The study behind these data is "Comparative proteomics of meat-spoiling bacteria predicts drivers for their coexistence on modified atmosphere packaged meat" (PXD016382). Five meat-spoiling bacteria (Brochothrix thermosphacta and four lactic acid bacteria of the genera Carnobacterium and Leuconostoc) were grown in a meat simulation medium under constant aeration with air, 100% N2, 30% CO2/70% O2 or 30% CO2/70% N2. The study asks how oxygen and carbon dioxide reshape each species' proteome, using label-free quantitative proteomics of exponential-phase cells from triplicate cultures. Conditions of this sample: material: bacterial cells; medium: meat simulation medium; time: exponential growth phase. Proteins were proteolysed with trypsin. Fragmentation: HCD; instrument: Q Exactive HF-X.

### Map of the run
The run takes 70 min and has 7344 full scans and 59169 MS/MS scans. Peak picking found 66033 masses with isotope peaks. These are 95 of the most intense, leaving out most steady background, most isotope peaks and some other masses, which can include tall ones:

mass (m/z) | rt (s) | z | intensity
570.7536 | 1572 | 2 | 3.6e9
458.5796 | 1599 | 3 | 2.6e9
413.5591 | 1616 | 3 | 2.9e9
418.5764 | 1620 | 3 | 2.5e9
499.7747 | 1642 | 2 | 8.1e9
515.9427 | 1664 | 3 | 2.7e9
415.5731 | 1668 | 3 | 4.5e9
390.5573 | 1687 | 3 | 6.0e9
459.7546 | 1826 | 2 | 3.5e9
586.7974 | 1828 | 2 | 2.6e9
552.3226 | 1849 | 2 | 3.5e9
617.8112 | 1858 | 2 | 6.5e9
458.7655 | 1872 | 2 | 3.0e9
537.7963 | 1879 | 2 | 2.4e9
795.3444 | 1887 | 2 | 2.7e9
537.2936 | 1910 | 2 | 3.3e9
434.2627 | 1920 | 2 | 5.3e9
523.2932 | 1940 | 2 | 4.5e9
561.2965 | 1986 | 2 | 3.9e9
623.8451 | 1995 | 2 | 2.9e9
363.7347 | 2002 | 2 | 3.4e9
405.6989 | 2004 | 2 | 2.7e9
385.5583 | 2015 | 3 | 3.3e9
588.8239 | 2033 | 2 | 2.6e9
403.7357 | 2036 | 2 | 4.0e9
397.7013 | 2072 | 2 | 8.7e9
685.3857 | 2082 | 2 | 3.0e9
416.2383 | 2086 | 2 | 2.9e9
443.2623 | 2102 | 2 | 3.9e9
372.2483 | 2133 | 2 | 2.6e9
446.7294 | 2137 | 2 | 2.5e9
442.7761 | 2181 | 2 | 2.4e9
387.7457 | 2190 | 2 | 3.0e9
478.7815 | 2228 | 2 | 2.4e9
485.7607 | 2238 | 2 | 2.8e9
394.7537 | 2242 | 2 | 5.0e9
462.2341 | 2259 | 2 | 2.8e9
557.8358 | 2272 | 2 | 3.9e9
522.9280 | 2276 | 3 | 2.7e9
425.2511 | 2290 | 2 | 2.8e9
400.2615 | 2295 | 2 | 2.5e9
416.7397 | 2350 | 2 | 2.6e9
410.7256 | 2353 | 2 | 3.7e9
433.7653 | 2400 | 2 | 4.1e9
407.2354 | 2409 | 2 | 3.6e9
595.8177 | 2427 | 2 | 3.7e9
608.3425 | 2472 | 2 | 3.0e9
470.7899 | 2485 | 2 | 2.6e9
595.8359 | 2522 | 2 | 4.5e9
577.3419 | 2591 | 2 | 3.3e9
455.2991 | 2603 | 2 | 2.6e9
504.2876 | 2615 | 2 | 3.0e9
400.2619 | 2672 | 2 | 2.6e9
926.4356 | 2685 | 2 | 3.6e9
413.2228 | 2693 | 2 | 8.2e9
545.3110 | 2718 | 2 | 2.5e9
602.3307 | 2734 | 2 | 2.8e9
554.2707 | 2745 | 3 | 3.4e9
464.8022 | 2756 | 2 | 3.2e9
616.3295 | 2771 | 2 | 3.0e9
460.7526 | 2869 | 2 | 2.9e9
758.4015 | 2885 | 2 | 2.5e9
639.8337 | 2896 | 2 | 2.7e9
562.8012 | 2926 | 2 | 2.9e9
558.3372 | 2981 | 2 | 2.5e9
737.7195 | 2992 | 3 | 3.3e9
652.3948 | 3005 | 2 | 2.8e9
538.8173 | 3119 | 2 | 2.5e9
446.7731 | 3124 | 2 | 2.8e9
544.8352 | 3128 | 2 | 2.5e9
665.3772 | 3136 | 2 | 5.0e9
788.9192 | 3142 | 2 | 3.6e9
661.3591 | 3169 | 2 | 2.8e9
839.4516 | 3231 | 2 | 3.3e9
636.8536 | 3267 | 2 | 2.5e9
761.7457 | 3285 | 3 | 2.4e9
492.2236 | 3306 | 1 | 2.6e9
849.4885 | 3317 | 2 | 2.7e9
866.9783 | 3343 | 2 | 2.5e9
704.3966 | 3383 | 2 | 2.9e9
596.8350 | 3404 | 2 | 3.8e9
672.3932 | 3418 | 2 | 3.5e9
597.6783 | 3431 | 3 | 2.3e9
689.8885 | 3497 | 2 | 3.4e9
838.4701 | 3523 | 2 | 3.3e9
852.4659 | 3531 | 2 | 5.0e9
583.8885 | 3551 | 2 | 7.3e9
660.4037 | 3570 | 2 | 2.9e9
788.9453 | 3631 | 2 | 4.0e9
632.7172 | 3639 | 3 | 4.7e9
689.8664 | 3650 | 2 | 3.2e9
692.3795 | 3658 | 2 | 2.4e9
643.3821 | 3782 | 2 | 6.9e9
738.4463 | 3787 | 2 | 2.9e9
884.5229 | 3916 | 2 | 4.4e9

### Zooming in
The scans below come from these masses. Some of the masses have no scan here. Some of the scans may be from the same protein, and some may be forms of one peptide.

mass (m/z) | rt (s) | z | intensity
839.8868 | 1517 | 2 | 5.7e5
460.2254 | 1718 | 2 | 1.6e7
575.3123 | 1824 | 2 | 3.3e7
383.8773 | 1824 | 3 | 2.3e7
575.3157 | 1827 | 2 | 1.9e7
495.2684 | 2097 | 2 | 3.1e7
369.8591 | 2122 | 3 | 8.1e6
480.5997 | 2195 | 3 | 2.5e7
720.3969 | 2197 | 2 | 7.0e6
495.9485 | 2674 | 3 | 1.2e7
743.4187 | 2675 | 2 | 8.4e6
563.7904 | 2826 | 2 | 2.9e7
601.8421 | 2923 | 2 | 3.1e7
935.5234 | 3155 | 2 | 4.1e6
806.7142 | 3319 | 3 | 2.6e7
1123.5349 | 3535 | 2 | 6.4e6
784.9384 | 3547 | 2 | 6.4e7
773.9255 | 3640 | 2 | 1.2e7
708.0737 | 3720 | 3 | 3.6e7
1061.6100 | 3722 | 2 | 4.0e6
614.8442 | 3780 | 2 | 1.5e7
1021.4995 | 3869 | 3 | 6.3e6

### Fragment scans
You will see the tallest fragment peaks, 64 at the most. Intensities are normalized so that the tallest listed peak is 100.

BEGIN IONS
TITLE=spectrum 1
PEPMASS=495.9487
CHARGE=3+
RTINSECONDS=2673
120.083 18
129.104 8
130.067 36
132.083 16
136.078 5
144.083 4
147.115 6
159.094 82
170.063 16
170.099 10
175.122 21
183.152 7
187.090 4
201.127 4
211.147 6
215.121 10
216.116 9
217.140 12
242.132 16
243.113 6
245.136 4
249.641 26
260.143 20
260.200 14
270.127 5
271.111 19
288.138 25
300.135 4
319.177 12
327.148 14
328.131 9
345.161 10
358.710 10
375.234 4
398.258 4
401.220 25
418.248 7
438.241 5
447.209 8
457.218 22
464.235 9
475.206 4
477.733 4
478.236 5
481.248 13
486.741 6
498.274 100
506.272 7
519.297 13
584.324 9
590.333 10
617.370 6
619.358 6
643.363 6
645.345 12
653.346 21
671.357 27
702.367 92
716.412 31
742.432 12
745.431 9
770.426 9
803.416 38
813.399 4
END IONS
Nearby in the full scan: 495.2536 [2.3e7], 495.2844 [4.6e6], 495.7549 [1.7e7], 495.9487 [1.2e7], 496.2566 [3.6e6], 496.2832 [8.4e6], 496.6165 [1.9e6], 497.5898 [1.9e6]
Interpreted peaks:
147.115 → y1
260.200 → y2
506.272 → y4
619.358 → y5
716.412 → y6
358.710 → y6++
398.258 → b3
584.324 → b5
671.357 → b6
770.426 → b7
129.104 → y1-H2O
653.346 → b6-H2O
643.363 → a6
742.432 → a7
Rank 1: RIQGESVPLMDIK
ID confidence: 0.90
Protein: Septum site-determining protein MinD (minD, A0A1D2KDS7)
Likely also present: WTGFPPER, charge 2, m/z 495.25; its peaks: y1 175.122, b2 288.138, b3 345.161, y3 401.220, y4 498.274, y5 645.345, y6 702.367, y7 803.416

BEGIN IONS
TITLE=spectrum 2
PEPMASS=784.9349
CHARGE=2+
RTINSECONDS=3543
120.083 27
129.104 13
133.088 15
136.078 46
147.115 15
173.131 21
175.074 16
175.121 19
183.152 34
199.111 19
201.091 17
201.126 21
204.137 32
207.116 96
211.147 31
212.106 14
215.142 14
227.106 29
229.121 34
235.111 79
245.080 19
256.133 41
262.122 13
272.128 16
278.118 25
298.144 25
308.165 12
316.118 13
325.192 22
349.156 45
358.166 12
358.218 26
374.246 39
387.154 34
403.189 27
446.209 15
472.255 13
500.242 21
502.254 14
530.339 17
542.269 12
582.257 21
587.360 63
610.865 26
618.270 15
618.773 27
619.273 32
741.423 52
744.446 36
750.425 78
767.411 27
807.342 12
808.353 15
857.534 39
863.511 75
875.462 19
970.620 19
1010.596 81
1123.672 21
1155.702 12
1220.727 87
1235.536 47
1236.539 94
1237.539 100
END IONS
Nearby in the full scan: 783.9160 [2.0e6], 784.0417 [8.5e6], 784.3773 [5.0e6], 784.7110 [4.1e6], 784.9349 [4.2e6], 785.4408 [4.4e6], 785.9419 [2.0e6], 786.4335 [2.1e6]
Interpreted peaks:
147.115 → y1
204.137 → y2
374.246 → y4
530.339 → y6
587.360 → y7
750.425 → y8
863.511 → y9
1123.672 → y11
1220.727 → y12
610.865 → y12++
235.111 → b2
349.156 → b3
446.209 → b4
129.104 → y1-H2O
542.269 → b5-NH3
207.116 → a2
278.118 → YGG internal
325.192 → NPL internal
358.218 → PLF internal
120.083 → imm F
136.078 → imm Y
Rank 1: AYNPLFLYGGVGLGK
ID confidence: 0.90
Protein: Chromosomal replication initiator protein DnaA (dnaA, A0A1D2KLJ2)
Likely also present: GNLGANAILGVSIAAAR, charge 2, m/z 784.46; its peaks: y1 175.121, y8 744.446, y9 857.534, y10 970.620, y12 1155.702

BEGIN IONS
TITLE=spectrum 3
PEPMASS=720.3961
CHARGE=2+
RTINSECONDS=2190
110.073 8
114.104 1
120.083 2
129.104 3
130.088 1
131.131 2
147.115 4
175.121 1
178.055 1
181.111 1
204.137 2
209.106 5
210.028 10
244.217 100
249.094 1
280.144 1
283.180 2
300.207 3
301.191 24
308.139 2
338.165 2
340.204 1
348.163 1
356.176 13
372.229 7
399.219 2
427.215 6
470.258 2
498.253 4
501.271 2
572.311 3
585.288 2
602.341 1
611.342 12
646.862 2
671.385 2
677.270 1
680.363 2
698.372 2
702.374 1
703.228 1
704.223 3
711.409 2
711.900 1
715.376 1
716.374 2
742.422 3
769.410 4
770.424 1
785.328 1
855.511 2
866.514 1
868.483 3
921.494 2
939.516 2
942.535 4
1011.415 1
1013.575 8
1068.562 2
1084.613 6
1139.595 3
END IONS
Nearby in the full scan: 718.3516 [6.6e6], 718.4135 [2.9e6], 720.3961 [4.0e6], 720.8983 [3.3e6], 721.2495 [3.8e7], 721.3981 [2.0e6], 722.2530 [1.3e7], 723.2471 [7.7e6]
Interpreted peaks:
147.115 → y1
204.137 → y2
301.191 → y3
372.229 → y4
501.271 → y5
572.311 → y6
671.385 → y7
742.422 → y8
855.511 → y9
942.535 → y10
1013.575 → y11
1084.613 → y12
611.342 → y13++
646.862 → y14++
356.176 → b3
427.215 → b4
498.253 → b5
585.288 → b6
698.372 → b7
769.410 → b8
868.483 → b9
939.516 → b10
470.258 → b10++
1068.562 → b11
1139.595 → b12
129.104 → y1-H2O
130.088 → y1-NH3
283.180 → y3-H2O
602.341 → y13-H2O++
338.165 → b3-H2O
680.363 → b7-H2O
399.219 → a4
181.111 → AH-CO internal
209.106 → AH internal
280.144 → AHA internal
110.073 → imm H
120.083 → imm F
Rank 1: FAHAASLAVAEAPGK
ID confidence: 0.99
Protein: Chromosomal replication initiator protein DnaA (dnaA, A0A1D2KLJ2)

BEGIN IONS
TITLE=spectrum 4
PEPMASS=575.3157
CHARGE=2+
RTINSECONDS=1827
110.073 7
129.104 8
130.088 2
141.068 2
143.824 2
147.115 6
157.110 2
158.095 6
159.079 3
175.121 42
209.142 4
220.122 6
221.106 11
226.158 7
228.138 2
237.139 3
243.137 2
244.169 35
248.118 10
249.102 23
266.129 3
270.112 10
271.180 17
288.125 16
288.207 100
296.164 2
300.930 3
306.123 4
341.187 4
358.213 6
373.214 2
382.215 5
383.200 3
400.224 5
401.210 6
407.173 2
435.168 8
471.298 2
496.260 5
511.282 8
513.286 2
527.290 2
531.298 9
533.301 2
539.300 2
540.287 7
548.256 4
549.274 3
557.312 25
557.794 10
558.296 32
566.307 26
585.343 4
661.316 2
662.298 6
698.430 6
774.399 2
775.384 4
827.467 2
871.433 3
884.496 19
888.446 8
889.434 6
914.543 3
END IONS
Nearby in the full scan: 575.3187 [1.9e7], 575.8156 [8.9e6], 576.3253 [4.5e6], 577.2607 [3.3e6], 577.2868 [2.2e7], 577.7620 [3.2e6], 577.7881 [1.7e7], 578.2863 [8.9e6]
Interpreted peaks:
147.115 → y1
244.169 → y2
358.213 → y3
471.298 → y4
585.343 → y5
698.430 → y6
827.467 → y7
884.496 → y8
511.282 → y9++
266.129 → b2
129.104 → y1-H2O
130.088 → y1-NH3
226.158 → y2-H2O
341.187 → y3-NH3
248.118 → b2-H2O
249.102 → b2-NH3
306.123 → b3-NH3
435.168 → b4-NH3
548.256 → b5-NH3
661.316 → b6-H2O
662.298 → b6-NH3
774.399 → b7-H2O
775.384 → b7-NH3
888.446 → b8-H2O
889.434 → b8-NH3
566.307 → p-H2O++
110.073 → imm H
Rank 1: QHGELNLNPK
ID confidence: 0.99
Protein: Chromosomal replication initiator protein DnaA (dnaA, A0A1D2KLJ2)

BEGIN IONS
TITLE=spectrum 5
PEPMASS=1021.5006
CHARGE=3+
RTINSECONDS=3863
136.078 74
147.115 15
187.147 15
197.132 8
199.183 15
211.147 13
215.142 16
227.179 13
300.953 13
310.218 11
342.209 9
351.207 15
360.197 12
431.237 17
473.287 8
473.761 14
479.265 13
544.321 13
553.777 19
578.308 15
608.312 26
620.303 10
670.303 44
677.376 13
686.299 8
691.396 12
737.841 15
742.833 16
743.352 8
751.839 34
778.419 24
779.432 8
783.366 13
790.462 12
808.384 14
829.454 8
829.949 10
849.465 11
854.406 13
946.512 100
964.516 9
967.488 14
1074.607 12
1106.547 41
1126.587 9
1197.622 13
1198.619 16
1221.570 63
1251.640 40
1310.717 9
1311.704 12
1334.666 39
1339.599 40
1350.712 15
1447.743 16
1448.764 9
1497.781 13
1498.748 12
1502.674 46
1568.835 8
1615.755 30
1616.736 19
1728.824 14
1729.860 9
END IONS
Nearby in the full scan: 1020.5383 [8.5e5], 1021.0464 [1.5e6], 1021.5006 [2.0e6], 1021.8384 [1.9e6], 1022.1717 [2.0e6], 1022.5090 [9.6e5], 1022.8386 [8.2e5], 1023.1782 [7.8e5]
Interpreted peaks:
147.115 → y1
351.207 → y3
479.265 → y4
608.312 → y5
778.419 → y7
849.465 → y8
946.512 → y9
473.761 → y9++
1106.547 → y10
553.777 → y10++
1221.570 → y11
1334.666 → y12
1447.743 → y13
215.142 → b2
1339.599 → b11
670.303 → b11++
1502.674 → b12
751.839 → b12++
1615.755 → b13
808.384 → b13++
1728.824 → b14
197.132 → b2-H2O
310.218 → b3-H2O
742.833 → b12-H2O++
187.147 → a2
199.183 → LI-CO internal
227.179 → LI internal
342.209 → LID internal
136.078 → imm Y
Rank 1: TLIDSMREDYDYIILDC[Carbamidomethyl]PAGIEQGFK
ID confidence: 0.99
Protein: Septum site-determining protein MinD (minD, A0A1D2KDS7)
Likely also present: IPVYAFVGQVLAYDEQTK, charge 2, m/z 1021.05; its peaks: b2 211.147, b5 544.321, b6 691.396, y6 783.366, b7 790.462, y7 854.406, y8 967.488, b10 1074.607, y11 1251.640, y12 1350.712, y13 1497.781

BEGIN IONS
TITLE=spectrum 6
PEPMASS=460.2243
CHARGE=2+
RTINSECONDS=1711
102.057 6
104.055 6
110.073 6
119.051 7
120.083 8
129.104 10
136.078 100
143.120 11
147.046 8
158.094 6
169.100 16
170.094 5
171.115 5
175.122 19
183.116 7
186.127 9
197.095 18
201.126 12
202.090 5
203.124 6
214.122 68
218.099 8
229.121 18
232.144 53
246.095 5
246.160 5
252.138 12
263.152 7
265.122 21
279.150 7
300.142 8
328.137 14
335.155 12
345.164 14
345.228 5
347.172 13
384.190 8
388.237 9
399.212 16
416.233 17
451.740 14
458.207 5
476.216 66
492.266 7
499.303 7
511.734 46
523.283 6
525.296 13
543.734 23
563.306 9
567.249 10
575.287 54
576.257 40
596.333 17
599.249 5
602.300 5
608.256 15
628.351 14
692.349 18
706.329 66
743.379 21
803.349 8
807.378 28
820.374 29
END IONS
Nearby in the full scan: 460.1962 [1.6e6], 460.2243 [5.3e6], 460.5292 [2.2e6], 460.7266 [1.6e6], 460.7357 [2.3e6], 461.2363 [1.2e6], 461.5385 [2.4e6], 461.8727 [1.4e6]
Interpreted peaks:
175.122 → y1
232.144 → y2
347.172 → y3
476.216 → y4
575.287 → y5
706.329 → y6
820.374 → y7
214.122 → b2
345.164 → b3
158.094 → y1-NH3
458.207 → y4-H2O
803.349 → y7-NH3
197.095 → b2-NH3
328.137 → b3-NH3
186.127 → a2
218.099 → NM-CO internal
246.095 → NM internal
102.057 → imm E
104.055 → imm M
Rank 1: VNMVEDGR
ID confidence: 0.99
Protein: Septum site-determining protein MinD (minD, A0A1D2KDS7)
Likely also present: IDEAM[Oxidation]VAR, charge 2, m/z 460.74; its peaks: b2 229.121, y2 246.160, y3 345.228, y4 492.266, y5 563.306, y6 692.349, y7 807.378

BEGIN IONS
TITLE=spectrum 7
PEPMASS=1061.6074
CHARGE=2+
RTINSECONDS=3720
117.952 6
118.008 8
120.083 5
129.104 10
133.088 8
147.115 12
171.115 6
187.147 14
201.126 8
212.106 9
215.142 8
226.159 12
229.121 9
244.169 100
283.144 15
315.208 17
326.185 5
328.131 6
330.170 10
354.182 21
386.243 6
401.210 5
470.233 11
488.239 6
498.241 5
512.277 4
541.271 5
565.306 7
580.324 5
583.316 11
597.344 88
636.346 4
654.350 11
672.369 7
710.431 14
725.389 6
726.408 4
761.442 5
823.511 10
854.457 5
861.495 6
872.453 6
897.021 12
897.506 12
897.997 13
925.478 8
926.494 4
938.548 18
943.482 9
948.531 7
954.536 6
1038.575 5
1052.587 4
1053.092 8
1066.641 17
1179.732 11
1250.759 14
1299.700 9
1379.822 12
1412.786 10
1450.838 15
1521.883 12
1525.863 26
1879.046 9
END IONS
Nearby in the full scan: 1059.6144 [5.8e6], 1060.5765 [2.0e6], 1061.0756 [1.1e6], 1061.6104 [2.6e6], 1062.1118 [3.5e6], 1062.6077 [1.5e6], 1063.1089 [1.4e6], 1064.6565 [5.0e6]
Interpreted peaks:
147.115 → y1
244.169 → y2
315.208 → y3
386.243 → y4
597.344 → y6
710.431 → y7
823.511 → y8
938.548 → y9
1066.641 → y10
1179.732 → y11
1250.759 → y12
1379.822 → y13
1450.838 → y14
1521.883 → y15
761.442 → y15++
861.495 → y17++
897.021 → y18++
954.536 → y19++
215.142 → b2
330.170 → b3
401.210 → b4
488.239 → b5
672.369 → b7
872.453 → b9
943.482 → b10
1299.700 → b13
1412.786 → b14
1525.863 → b15
1879.046 → b19
129.104 → y1-H2O
226.159 → y2-H2O
580.324 → y6-NH3
470.233 → b5-H2O
583.316 → b6-H2O
654.350 → b7-H2O
725.389 → b8-H2O
925.478 → b10-H2O
1038.575 → b11-H2O
187.147 → a2
1052.587 → p-H2O++
1053.092 → p-NH3++
201.126 → SL internal
212.106 → PN internal
229.121 → ID internal
283.144 → PNA internal
354.182 → PNAA internal
Rank 1: TIDASLAAEALKDIIPNAAPK
ID confidence: 0.99
Protein: Chromosomal replication initiator protein DnaA (dnaA, A0A1D2KLJ2)

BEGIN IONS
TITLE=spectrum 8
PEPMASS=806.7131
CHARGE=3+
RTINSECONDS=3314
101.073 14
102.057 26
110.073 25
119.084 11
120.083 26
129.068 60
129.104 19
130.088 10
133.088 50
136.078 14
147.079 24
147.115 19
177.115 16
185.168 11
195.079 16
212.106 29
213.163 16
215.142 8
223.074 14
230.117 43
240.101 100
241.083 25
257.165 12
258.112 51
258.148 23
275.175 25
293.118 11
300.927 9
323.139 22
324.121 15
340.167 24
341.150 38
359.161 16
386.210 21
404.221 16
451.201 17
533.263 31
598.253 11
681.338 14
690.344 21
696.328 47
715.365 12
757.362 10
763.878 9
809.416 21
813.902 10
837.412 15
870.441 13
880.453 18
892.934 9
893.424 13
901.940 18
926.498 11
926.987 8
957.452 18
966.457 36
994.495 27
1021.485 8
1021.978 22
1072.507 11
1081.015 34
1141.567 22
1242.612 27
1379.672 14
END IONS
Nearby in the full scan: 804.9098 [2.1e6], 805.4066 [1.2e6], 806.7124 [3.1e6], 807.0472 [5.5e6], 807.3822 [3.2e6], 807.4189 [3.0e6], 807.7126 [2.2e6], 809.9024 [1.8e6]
Interpreted peaks:
147.115 → y1
275.175 → y2
404.221 → y3
533.263 → y4
696.328 → y5
809.416 → y6
880.453 → y7
994.495 → y8
1141.567 → y9
1242.612 → y10
1379.672 → y11
690.344 → y11++
763.878 → y12++
837.412 → y13++
901.940 → y14++
966.457 → y15++
1081.015 → y17++
258.112 → b2
359.161 → b3
129.104 → y1-H2O
130.088 → y1-NH3
257.165 → y2-H2O
258.148 → y2-NH3
386.210 → y3-H2O
681.338 → y11-H2O++
892.934 → y14-H2O++
893.424 → y14-NH3++
957.452 → y15-H2O++
1021.485 → y16-H2O++
1021.978 → y16-NH3++
1072.507 → y17-NH3++
240.101 → b2-H2O
241.083 → b2-NH3
341.150 → b3-H2O
598.253 → b5-H2O
102.057 → a1
230.117 → a2
293.118 → YE internal
101.073 → imm Q
110.073 → imm H
120.083 → imm F
136.078 → imm Y
Rank 1: EQTQEEFFHTFNALYEEQK
ID confidence: 0.99
Protein: Chromosomal replication initiator protein DnaA (dnaA, A0A1D2KLJ2)

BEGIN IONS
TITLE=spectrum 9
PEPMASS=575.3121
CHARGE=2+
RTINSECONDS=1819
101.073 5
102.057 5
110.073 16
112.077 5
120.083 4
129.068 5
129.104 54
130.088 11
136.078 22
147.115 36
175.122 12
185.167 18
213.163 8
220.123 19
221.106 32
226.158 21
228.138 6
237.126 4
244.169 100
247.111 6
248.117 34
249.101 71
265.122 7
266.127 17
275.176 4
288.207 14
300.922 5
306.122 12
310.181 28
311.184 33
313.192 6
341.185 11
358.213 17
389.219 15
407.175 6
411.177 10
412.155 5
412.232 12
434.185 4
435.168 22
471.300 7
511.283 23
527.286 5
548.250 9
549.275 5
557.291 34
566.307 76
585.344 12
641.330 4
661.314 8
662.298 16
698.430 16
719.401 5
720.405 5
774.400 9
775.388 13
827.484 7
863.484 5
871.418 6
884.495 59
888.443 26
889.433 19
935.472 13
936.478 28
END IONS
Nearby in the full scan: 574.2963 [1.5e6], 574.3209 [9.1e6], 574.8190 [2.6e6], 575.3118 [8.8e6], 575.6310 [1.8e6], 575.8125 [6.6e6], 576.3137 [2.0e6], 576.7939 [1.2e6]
Same precursor as scan 4 and at about the same time. Shared peaks include scan 4's y1, y2, y3, y4, y5, y6, y8 and y9++.
Interpreted peaks:
147.115 → y1
244.169 → y2
358.213 → y3
471.300 → y4
585.344 → y5
698.430 → y6
884.495 → y8
511.283 → y9++
266.127 → b2
129.104 → y1-H2O
130.088 → y1-NH3
226.158 → y2-H2O
341.185 → y3-NH3
248.117 → b2-H2O
249.101 → b2-NH3
306.122 → b3-NH3
434.185 → b4-H2O
435.168 → b4-NH3
548.250 → b5-NH3
661.314 → b6-H2O
662.298 → b6-NH3
774.400 → b7-H2O
775.388 → b7-NH3
888.443 → b8-H2O
889.433 → b8-NH3
101.073 → a1
566.307 → p-H2O++
228.138 → LN internal
102.057 → imm E
110.073 → imm H
Rank 1: QHGELNLNPK
ID confidence: 0.99
Protein: Chromosomal replication initiator protein DnaA (dnaA, A0A1D2KLJ2)

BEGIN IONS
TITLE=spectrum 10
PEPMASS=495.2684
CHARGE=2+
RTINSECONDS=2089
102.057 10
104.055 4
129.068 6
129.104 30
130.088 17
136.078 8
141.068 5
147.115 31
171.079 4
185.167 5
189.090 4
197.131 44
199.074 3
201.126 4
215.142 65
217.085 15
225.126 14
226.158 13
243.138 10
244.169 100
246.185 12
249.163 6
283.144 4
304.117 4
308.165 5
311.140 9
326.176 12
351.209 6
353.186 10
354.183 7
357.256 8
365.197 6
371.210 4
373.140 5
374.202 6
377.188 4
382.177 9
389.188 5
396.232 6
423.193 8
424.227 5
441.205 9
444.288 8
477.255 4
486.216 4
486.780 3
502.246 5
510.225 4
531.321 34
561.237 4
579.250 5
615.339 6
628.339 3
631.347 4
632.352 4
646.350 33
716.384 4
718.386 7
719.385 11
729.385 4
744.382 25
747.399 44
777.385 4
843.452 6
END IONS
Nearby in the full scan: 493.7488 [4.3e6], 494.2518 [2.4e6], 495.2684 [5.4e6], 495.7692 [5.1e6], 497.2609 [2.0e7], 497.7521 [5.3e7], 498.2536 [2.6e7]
Interpreted peaks:
147.115 → y1
244.169 → y2
357.256 → y3
444.288 → y4
531.321 → y5
646.350 → y6
747.399 → y7
374.202 → y7++
243.138 → b2
129.104 → y1-H2O
130.088 → y1-NH3
226.158 → y2-H2O
628.339 → y6-H2O
729.385 → y7-H2O
365.197 → y7-H2O++
843.452 → y8-NH3
225.126 → b2-H2O
326.176 → b3-H2O
441.205 → b4-H2O
102.057 → a1
215.142 → a2
189.090 → TD-CO internal
199.074 → TD-H2O internal
201.126 → SL internal
217.085 → TD internal
304.117 → TDS internal
Rank 1: ELTDSSLPK
ID confidence: 0.99
Protein: Chromosomal replication initiator protein DnaA (dnaA, A0A1D2KLJ2)

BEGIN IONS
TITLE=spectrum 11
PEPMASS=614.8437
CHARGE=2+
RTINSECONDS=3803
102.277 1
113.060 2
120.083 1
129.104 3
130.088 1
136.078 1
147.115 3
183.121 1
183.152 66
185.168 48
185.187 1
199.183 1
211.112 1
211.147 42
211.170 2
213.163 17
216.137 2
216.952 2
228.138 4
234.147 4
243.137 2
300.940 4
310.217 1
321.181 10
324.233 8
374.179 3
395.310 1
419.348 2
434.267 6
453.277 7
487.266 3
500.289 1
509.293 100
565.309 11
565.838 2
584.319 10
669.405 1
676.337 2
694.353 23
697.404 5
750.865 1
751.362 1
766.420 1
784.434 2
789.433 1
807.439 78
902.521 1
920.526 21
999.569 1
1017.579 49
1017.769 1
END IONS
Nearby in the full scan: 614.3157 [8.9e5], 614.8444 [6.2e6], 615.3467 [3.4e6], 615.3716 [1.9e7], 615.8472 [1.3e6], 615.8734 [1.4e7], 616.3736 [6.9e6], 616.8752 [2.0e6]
Interpreted peaks: nothing assigned
Rank 1: no reliable match

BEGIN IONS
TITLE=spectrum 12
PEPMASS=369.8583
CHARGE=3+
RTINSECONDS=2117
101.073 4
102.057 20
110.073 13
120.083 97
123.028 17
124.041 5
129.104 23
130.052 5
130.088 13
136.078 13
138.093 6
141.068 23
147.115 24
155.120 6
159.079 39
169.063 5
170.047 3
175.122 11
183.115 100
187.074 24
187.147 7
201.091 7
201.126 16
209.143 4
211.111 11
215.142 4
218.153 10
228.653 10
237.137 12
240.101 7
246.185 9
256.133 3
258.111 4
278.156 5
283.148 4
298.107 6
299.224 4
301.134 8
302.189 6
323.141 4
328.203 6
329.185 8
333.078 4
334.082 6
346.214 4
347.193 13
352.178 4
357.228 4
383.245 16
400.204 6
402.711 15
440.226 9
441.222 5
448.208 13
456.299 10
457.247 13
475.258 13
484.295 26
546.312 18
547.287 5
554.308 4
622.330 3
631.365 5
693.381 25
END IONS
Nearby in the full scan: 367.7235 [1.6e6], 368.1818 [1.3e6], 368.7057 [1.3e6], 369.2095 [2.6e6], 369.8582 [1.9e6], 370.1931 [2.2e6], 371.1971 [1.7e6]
Interpreted peaks:
147.115 → y1
246.185 → y2
383.245 → y3
546.312 → y4
693.381 → y5
347.193 → y5++
440.226 → y7++
129.104 → y1-H2O
130.088 → y1-NH3
402.711 → y6-H2O++
211.111 → b2-H2O
102.057 → a1
201.126 → a2
400.204 → YHV internal
110.073 → imm H
120.083 → imm F
136.078 → imm Y
Rank 1: EVGEFYHVK
ID confidence: 0.99
Protein: Chromosomal replication initiator protein DnaA (dnaA, A0A1D2KLJ2)
Likely also present: VRDLFEQAK, charge 3, m/z 369.21; its peaks: y2 218.153, y3 346.214, y4 475.258, b4 484.295, y5 622.330, b5 631.365

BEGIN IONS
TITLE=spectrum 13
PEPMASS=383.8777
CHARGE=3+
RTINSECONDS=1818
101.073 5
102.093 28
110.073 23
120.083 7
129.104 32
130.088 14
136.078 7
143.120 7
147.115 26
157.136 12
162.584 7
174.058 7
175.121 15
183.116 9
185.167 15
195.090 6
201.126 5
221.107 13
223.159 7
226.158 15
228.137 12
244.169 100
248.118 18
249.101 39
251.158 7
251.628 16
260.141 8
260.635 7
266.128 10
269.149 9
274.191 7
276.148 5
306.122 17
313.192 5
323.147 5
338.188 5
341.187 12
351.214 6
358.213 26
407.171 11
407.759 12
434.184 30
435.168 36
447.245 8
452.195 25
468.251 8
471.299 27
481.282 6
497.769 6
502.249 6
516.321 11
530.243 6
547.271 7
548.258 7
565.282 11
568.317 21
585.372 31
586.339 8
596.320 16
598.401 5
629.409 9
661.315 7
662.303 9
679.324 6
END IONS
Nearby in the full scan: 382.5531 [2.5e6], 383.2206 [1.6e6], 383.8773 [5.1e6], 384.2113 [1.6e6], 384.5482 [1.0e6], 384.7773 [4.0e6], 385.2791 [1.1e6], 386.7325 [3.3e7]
Same neutral mass as scan 9, at another charge and at about the same time. Shared peaks include scan 9's b2, y1, y2, y3 and y4.
Interpreted peaks:
147.115 → y1
244.169 → y2
358.213 → y3
471.299 → y4
266.128 → b2
323.147 → b3
452.195 → b4
565.282 → b5
679.324 → b6
129.104 → y1-H2O
130.088 → y1-NH3
226.158 → y2-H2O
341.187 → y3-NH3
568.317 → y5-NH3
248.118 → b2-H2O
249.101 → b2-NH3
306.122 → b3-NH3
434.184 → b4-H2O
435.168 → b4-NH3
547.271 → b5-H2O
548.258 → b5-NH3
661.315 → b6-H2O
662.303 → b6-NH3
101.073 → a1
195.090 → HG internal
228.137 → LN internal
110.073 → imm H
Rank 1: QHGELNLNPK
ID confidence: 0.99
Protein: Chromosomal replication initiator protein DnaA (dnaA, A0A1D2KLJ2)

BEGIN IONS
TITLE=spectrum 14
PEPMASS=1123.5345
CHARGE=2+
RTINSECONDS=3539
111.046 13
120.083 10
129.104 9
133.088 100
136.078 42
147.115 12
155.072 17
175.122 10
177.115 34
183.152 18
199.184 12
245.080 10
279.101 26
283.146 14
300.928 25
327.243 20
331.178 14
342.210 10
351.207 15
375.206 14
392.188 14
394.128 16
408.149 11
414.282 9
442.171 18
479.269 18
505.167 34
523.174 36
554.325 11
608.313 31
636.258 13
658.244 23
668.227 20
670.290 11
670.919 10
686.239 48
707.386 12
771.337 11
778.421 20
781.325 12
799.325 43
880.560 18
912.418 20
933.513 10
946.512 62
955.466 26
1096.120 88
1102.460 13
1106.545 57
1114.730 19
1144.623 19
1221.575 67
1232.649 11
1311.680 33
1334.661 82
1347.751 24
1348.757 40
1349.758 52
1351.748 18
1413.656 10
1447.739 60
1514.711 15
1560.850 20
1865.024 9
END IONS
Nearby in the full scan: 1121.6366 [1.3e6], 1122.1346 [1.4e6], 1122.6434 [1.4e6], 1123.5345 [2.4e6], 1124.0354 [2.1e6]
Relative to scan 5, this peptide measures about 816.43 Da lighter. The peaks in common include that scan's y4, y5, y7, y9, y10, y11, y12 and y13. Moved by the same mass: scan 5's b11 to 523.174 (b4 here), b12 to 686.239 (b5 here), b13 to 799.325 (b6 here), b14 to 912.418 (b7 here).
Interpreted peaks:
147.115 → y1
351.207 → y3
479.269 → y4
608.313 → y5
778.421 → y7
946.512 → y9
1106.545 → y10
1221.575 → y11
1334.661 → y12
1447.739 → y13
245.080 → b2
408.149 → b3
523.174 → b4
686.239 → b5
799.325 → b6
912.418 → b7
129.104 → y1-H2O
505.167 → b4-H2O
668.227 → b5-H2O
658.244 → a5
342.210 → ILD internal
392.188 → DYI internal
394.128 → DYD internal
120.083 → imm F
136.078 → imm Y
Rank 1: EDYDYIILDC[Carbamidomethyl]PAGIEQGFK
ID confidence: 0.99
Protein: Septum site-determining protein MinD (minD, A0A1D2KDS7)

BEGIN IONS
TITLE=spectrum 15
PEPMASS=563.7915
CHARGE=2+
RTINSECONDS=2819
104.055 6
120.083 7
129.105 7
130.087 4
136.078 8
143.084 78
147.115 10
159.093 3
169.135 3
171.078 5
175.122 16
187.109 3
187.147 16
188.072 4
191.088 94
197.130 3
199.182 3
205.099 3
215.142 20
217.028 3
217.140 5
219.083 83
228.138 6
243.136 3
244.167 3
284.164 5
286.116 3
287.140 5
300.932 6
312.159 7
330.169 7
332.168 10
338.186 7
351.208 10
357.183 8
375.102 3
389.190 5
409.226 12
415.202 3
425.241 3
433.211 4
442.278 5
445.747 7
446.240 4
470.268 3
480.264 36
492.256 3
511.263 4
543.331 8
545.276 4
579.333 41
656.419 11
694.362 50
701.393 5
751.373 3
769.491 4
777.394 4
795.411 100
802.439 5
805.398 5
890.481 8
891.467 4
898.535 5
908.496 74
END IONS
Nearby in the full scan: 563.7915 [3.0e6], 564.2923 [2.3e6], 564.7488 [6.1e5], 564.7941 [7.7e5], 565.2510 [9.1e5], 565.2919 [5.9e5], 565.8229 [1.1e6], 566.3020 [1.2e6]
Interpreted peaks:
175.122 → y1
338.186 → y2
409.226 → y3
480.264 → y4
579.333 → y5
694.362 → y6
795.411 → y7
908.496 → y8
219.083 → b2
332.168 → b3
777.394 → y7-H2O
890.481 → y8-H2O
891.467 → y8-NH3
445.747 → y8-H2O++
446.240 → y8-NH3++
511.263 → y9-H2O++
191.088 → a2
143.084 → AA internal
187.147 → LT-CO internal
197.130 → LT-H2O internal
215.142 → LT internal
312.159 → LTD-H2O internal
330.169 → LTD internal
357.183 → DVAA internal
104.055 → imm M
136.078 → imm Y
Rank 1: SMLTDVAAYR
ID confidence: 0.99
Protein: PF03932 family protein CutC (cutC, A0A1D2LQ14)

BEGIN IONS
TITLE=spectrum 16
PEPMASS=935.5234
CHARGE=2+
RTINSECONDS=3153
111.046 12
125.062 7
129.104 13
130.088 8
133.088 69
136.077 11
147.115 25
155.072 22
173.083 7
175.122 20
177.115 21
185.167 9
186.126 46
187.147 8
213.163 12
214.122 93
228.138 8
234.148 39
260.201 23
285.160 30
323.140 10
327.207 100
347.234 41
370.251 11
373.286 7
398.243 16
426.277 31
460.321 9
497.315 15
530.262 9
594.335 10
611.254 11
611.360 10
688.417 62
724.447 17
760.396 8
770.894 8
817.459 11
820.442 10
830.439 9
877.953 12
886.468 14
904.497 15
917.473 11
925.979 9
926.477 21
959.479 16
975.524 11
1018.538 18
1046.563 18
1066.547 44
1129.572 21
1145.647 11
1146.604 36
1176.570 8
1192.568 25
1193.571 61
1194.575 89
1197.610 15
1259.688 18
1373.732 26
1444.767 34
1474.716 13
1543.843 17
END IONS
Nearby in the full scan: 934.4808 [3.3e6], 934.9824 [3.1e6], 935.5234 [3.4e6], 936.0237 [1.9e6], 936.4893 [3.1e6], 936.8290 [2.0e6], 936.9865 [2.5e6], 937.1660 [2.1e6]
Interpreted peaks:
147.115 → y1
234.148 → y2
347.234 → y3
460.321 → y4
688.417 → y6
817.459 → y7
904.497 → y8
1018.538 → y9
1146.604 → y10
1259.688 → y11
1373.732 → y12
1444.767 → y13
1543.843 → y14
214.122 → b2
327.207 → b3
426.277 → b4
497.315 → b5
611.360 → b6
724.447 → b7
129.104 → y1-H2O
130.088 → y1-NH3
1129.572 → y10-NH3
594.335 → b6-NH3
186.126 → a2
185.167 → VI-CO internal
213.163 → VI internal
228.138 → NI internal
285.160 → VAN internal
398.243 → IVAN internal
Rank 1: NVIVANIQNSEPMIISK
ID confidence: 0.99
Protein: Uncharacterized protein (CNY62_07865, A0A291BYK2)

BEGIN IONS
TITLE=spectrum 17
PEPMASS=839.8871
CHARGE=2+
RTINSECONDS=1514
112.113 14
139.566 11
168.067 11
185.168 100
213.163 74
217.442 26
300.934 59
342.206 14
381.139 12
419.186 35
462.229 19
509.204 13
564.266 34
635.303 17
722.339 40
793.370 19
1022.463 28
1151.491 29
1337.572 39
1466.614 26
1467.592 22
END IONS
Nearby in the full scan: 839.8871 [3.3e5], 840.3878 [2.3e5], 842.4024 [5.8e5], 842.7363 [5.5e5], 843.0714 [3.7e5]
Interpreted peaks:
564.266 → y5
635.303 → y6
722.339 → y7
793.370 → y8
1022.463 → y10
1151.491 → y11
1337.572 → y13
1466.614 → y14
213.163 → b2
342.206 → b3
185.168 → a2
Rank 1: IVEGEENDASASDNTK
ID confidence: 0.90
Protein: Chromosomal replication initiator protein DnaA (dnaA, A0A1D2KLJ2)

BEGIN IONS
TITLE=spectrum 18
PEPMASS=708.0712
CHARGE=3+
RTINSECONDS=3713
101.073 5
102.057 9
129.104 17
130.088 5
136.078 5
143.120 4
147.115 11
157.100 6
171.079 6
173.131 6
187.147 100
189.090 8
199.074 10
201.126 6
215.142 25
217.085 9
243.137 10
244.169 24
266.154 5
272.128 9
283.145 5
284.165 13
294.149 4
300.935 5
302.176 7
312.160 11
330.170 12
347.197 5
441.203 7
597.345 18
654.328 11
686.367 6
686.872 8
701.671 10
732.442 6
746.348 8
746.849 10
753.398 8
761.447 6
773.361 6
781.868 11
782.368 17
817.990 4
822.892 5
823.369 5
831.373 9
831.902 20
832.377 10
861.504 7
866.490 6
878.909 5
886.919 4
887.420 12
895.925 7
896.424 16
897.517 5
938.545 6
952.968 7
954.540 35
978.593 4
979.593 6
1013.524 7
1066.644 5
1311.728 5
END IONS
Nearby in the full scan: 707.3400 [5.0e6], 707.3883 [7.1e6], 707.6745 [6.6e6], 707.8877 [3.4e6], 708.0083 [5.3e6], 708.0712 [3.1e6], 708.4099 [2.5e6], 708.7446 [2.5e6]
The same neutral mass as scan 7, at another charge and at about the same time. Recurring here: scan 7's y1, y2, y6, y9, y10, y15++, y17++ and y19++.
Interpreted peaks:
147.115 → y1
244.169 → y2
597.345 → y6
938.545 → y9
1066.644 → y10
761.447 → y15++
817.990 → y16++
861.504 → y17++
954.540 → y19++
215.142 → b2
330.170 → b3
129.104 → y1-H2O
130.088 → y1-NH3
312.160 → b3-H2O
187.147 → a2
302.176 → a3
173.131 → SL-CO internal
201.126 → SL internal
272.128 → AAE internal
283.145 → PNA internal
102.057 → imm E
Rank 1: TIDASLAAEALKDIIPNAAPK
ID confidence: 0.99
Protein: Chromosomal replication initiator protein DnaA (dnaA, A0A1D2KLJ2)

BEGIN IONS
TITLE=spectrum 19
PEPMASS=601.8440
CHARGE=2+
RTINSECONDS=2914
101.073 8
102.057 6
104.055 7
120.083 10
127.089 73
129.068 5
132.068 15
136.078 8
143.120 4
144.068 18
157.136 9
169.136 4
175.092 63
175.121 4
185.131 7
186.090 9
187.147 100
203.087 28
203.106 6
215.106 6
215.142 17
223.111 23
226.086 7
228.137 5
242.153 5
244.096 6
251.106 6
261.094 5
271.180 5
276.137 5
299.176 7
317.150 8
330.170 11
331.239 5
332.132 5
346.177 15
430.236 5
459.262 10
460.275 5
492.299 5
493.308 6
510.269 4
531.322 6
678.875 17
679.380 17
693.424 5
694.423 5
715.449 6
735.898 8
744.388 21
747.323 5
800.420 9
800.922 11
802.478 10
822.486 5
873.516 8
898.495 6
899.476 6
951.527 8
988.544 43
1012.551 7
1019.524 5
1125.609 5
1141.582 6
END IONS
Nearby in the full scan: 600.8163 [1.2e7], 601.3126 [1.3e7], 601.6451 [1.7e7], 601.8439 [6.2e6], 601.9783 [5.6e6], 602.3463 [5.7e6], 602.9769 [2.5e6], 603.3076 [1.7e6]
Against scan 7, this peptide measures about 919.53 Da lighter. Shared peaks include that scan's b2 and b3. Moved by the same mass: that scan's y12 to 331.239 (y3 here), y14 to 531.322 (y5 here).
Interpreted peaks:
331.239 → y3
531.322 → y5
715.449 → y7
802.478 → y8
873.516 → y9
988.544 → y10
215.142 → b2
330.170 → b3
187.147 → a2
102.057 → imm E
Rank 1: TIDASLAAEALK
ID confidence: 0.99
Protein: Chromosomal replication initiator protein DnaA (dnaA, A0A1D2KLJ2)

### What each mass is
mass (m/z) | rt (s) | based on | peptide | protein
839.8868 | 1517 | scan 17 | IVEGEENDASASDNTK | dnaA
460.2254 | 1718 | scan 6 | VNMVEDGR | minD
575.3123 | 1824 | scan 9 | QHGELNLNPK | dnaA
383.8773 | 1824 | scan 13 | QHGELNLNPK | dnaA
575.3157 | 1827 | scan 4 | QHGELNLNPK | dnaA
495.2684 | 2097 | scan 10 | ELTDSSLPK | dnaA
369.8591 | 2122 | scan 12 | EVGEFYHVK | dnaA
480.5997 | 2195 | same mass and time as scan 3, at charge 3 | FAHAASLAVAEAPGK | dnaA
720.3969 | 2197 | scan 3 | FAHAASLAVAEAPGK | dnaA
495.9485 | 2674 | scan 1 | RIQGESVPLMDIK | minD
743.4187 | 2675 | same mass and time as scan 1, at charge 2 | RIQGESVPLMDIK | minD
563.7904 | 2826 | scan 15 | SMLTDVAAYR | cutC
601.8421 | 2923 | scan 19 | TIDASLAAEALK | dnaA
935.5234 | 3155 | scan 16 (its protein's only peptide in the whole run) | NVIVANIQNSEPMIISK | Uncharacterized protein (A0A291BYK2) (rests on one peptide)
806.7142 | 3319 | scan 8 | EQTQEEFFHTFNALYEEQK | dnaA
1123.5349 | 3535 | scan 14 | EDYDYIILDC[Carbamidomethyl]PAGIEQGFK | minD
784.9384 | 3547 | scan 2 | AYNPLFLYGGVGLGK | dnaA
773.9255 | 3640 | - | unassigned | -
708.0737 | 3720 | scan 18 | TIDASLAAEALKDIIPNAAPK | dnaA
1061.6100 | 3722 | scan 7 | TIDASLAAEALKDIIPNAAPK | dnaA
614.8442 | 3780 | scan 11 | unassigned | -
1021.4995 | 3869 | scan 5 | TLIDSMREDYDYIILDC[Carbamidomethyl]PAGIEQGFK | minD

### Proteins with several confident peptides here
- Scans 1, 5, 6 and 14: 4 peptides of Septum site-determining protein MinD (minD, A0A1D2KDS7). These scans cover residues 105-130, 177-184 and 237-249 of its 264 residues.
- Scans 2, 3, 4, 7, 8, 9, 10, 12, 13, 17, 18 and 19: 9 peptides of Chromosomal replication initiator protein DnaA (dnaA, A0A1D2KLJ2). These scans cover residues 79-94, 105-114, 128-157, 223-241, 332-352, 362-370 and 396-404 of its 447 residues.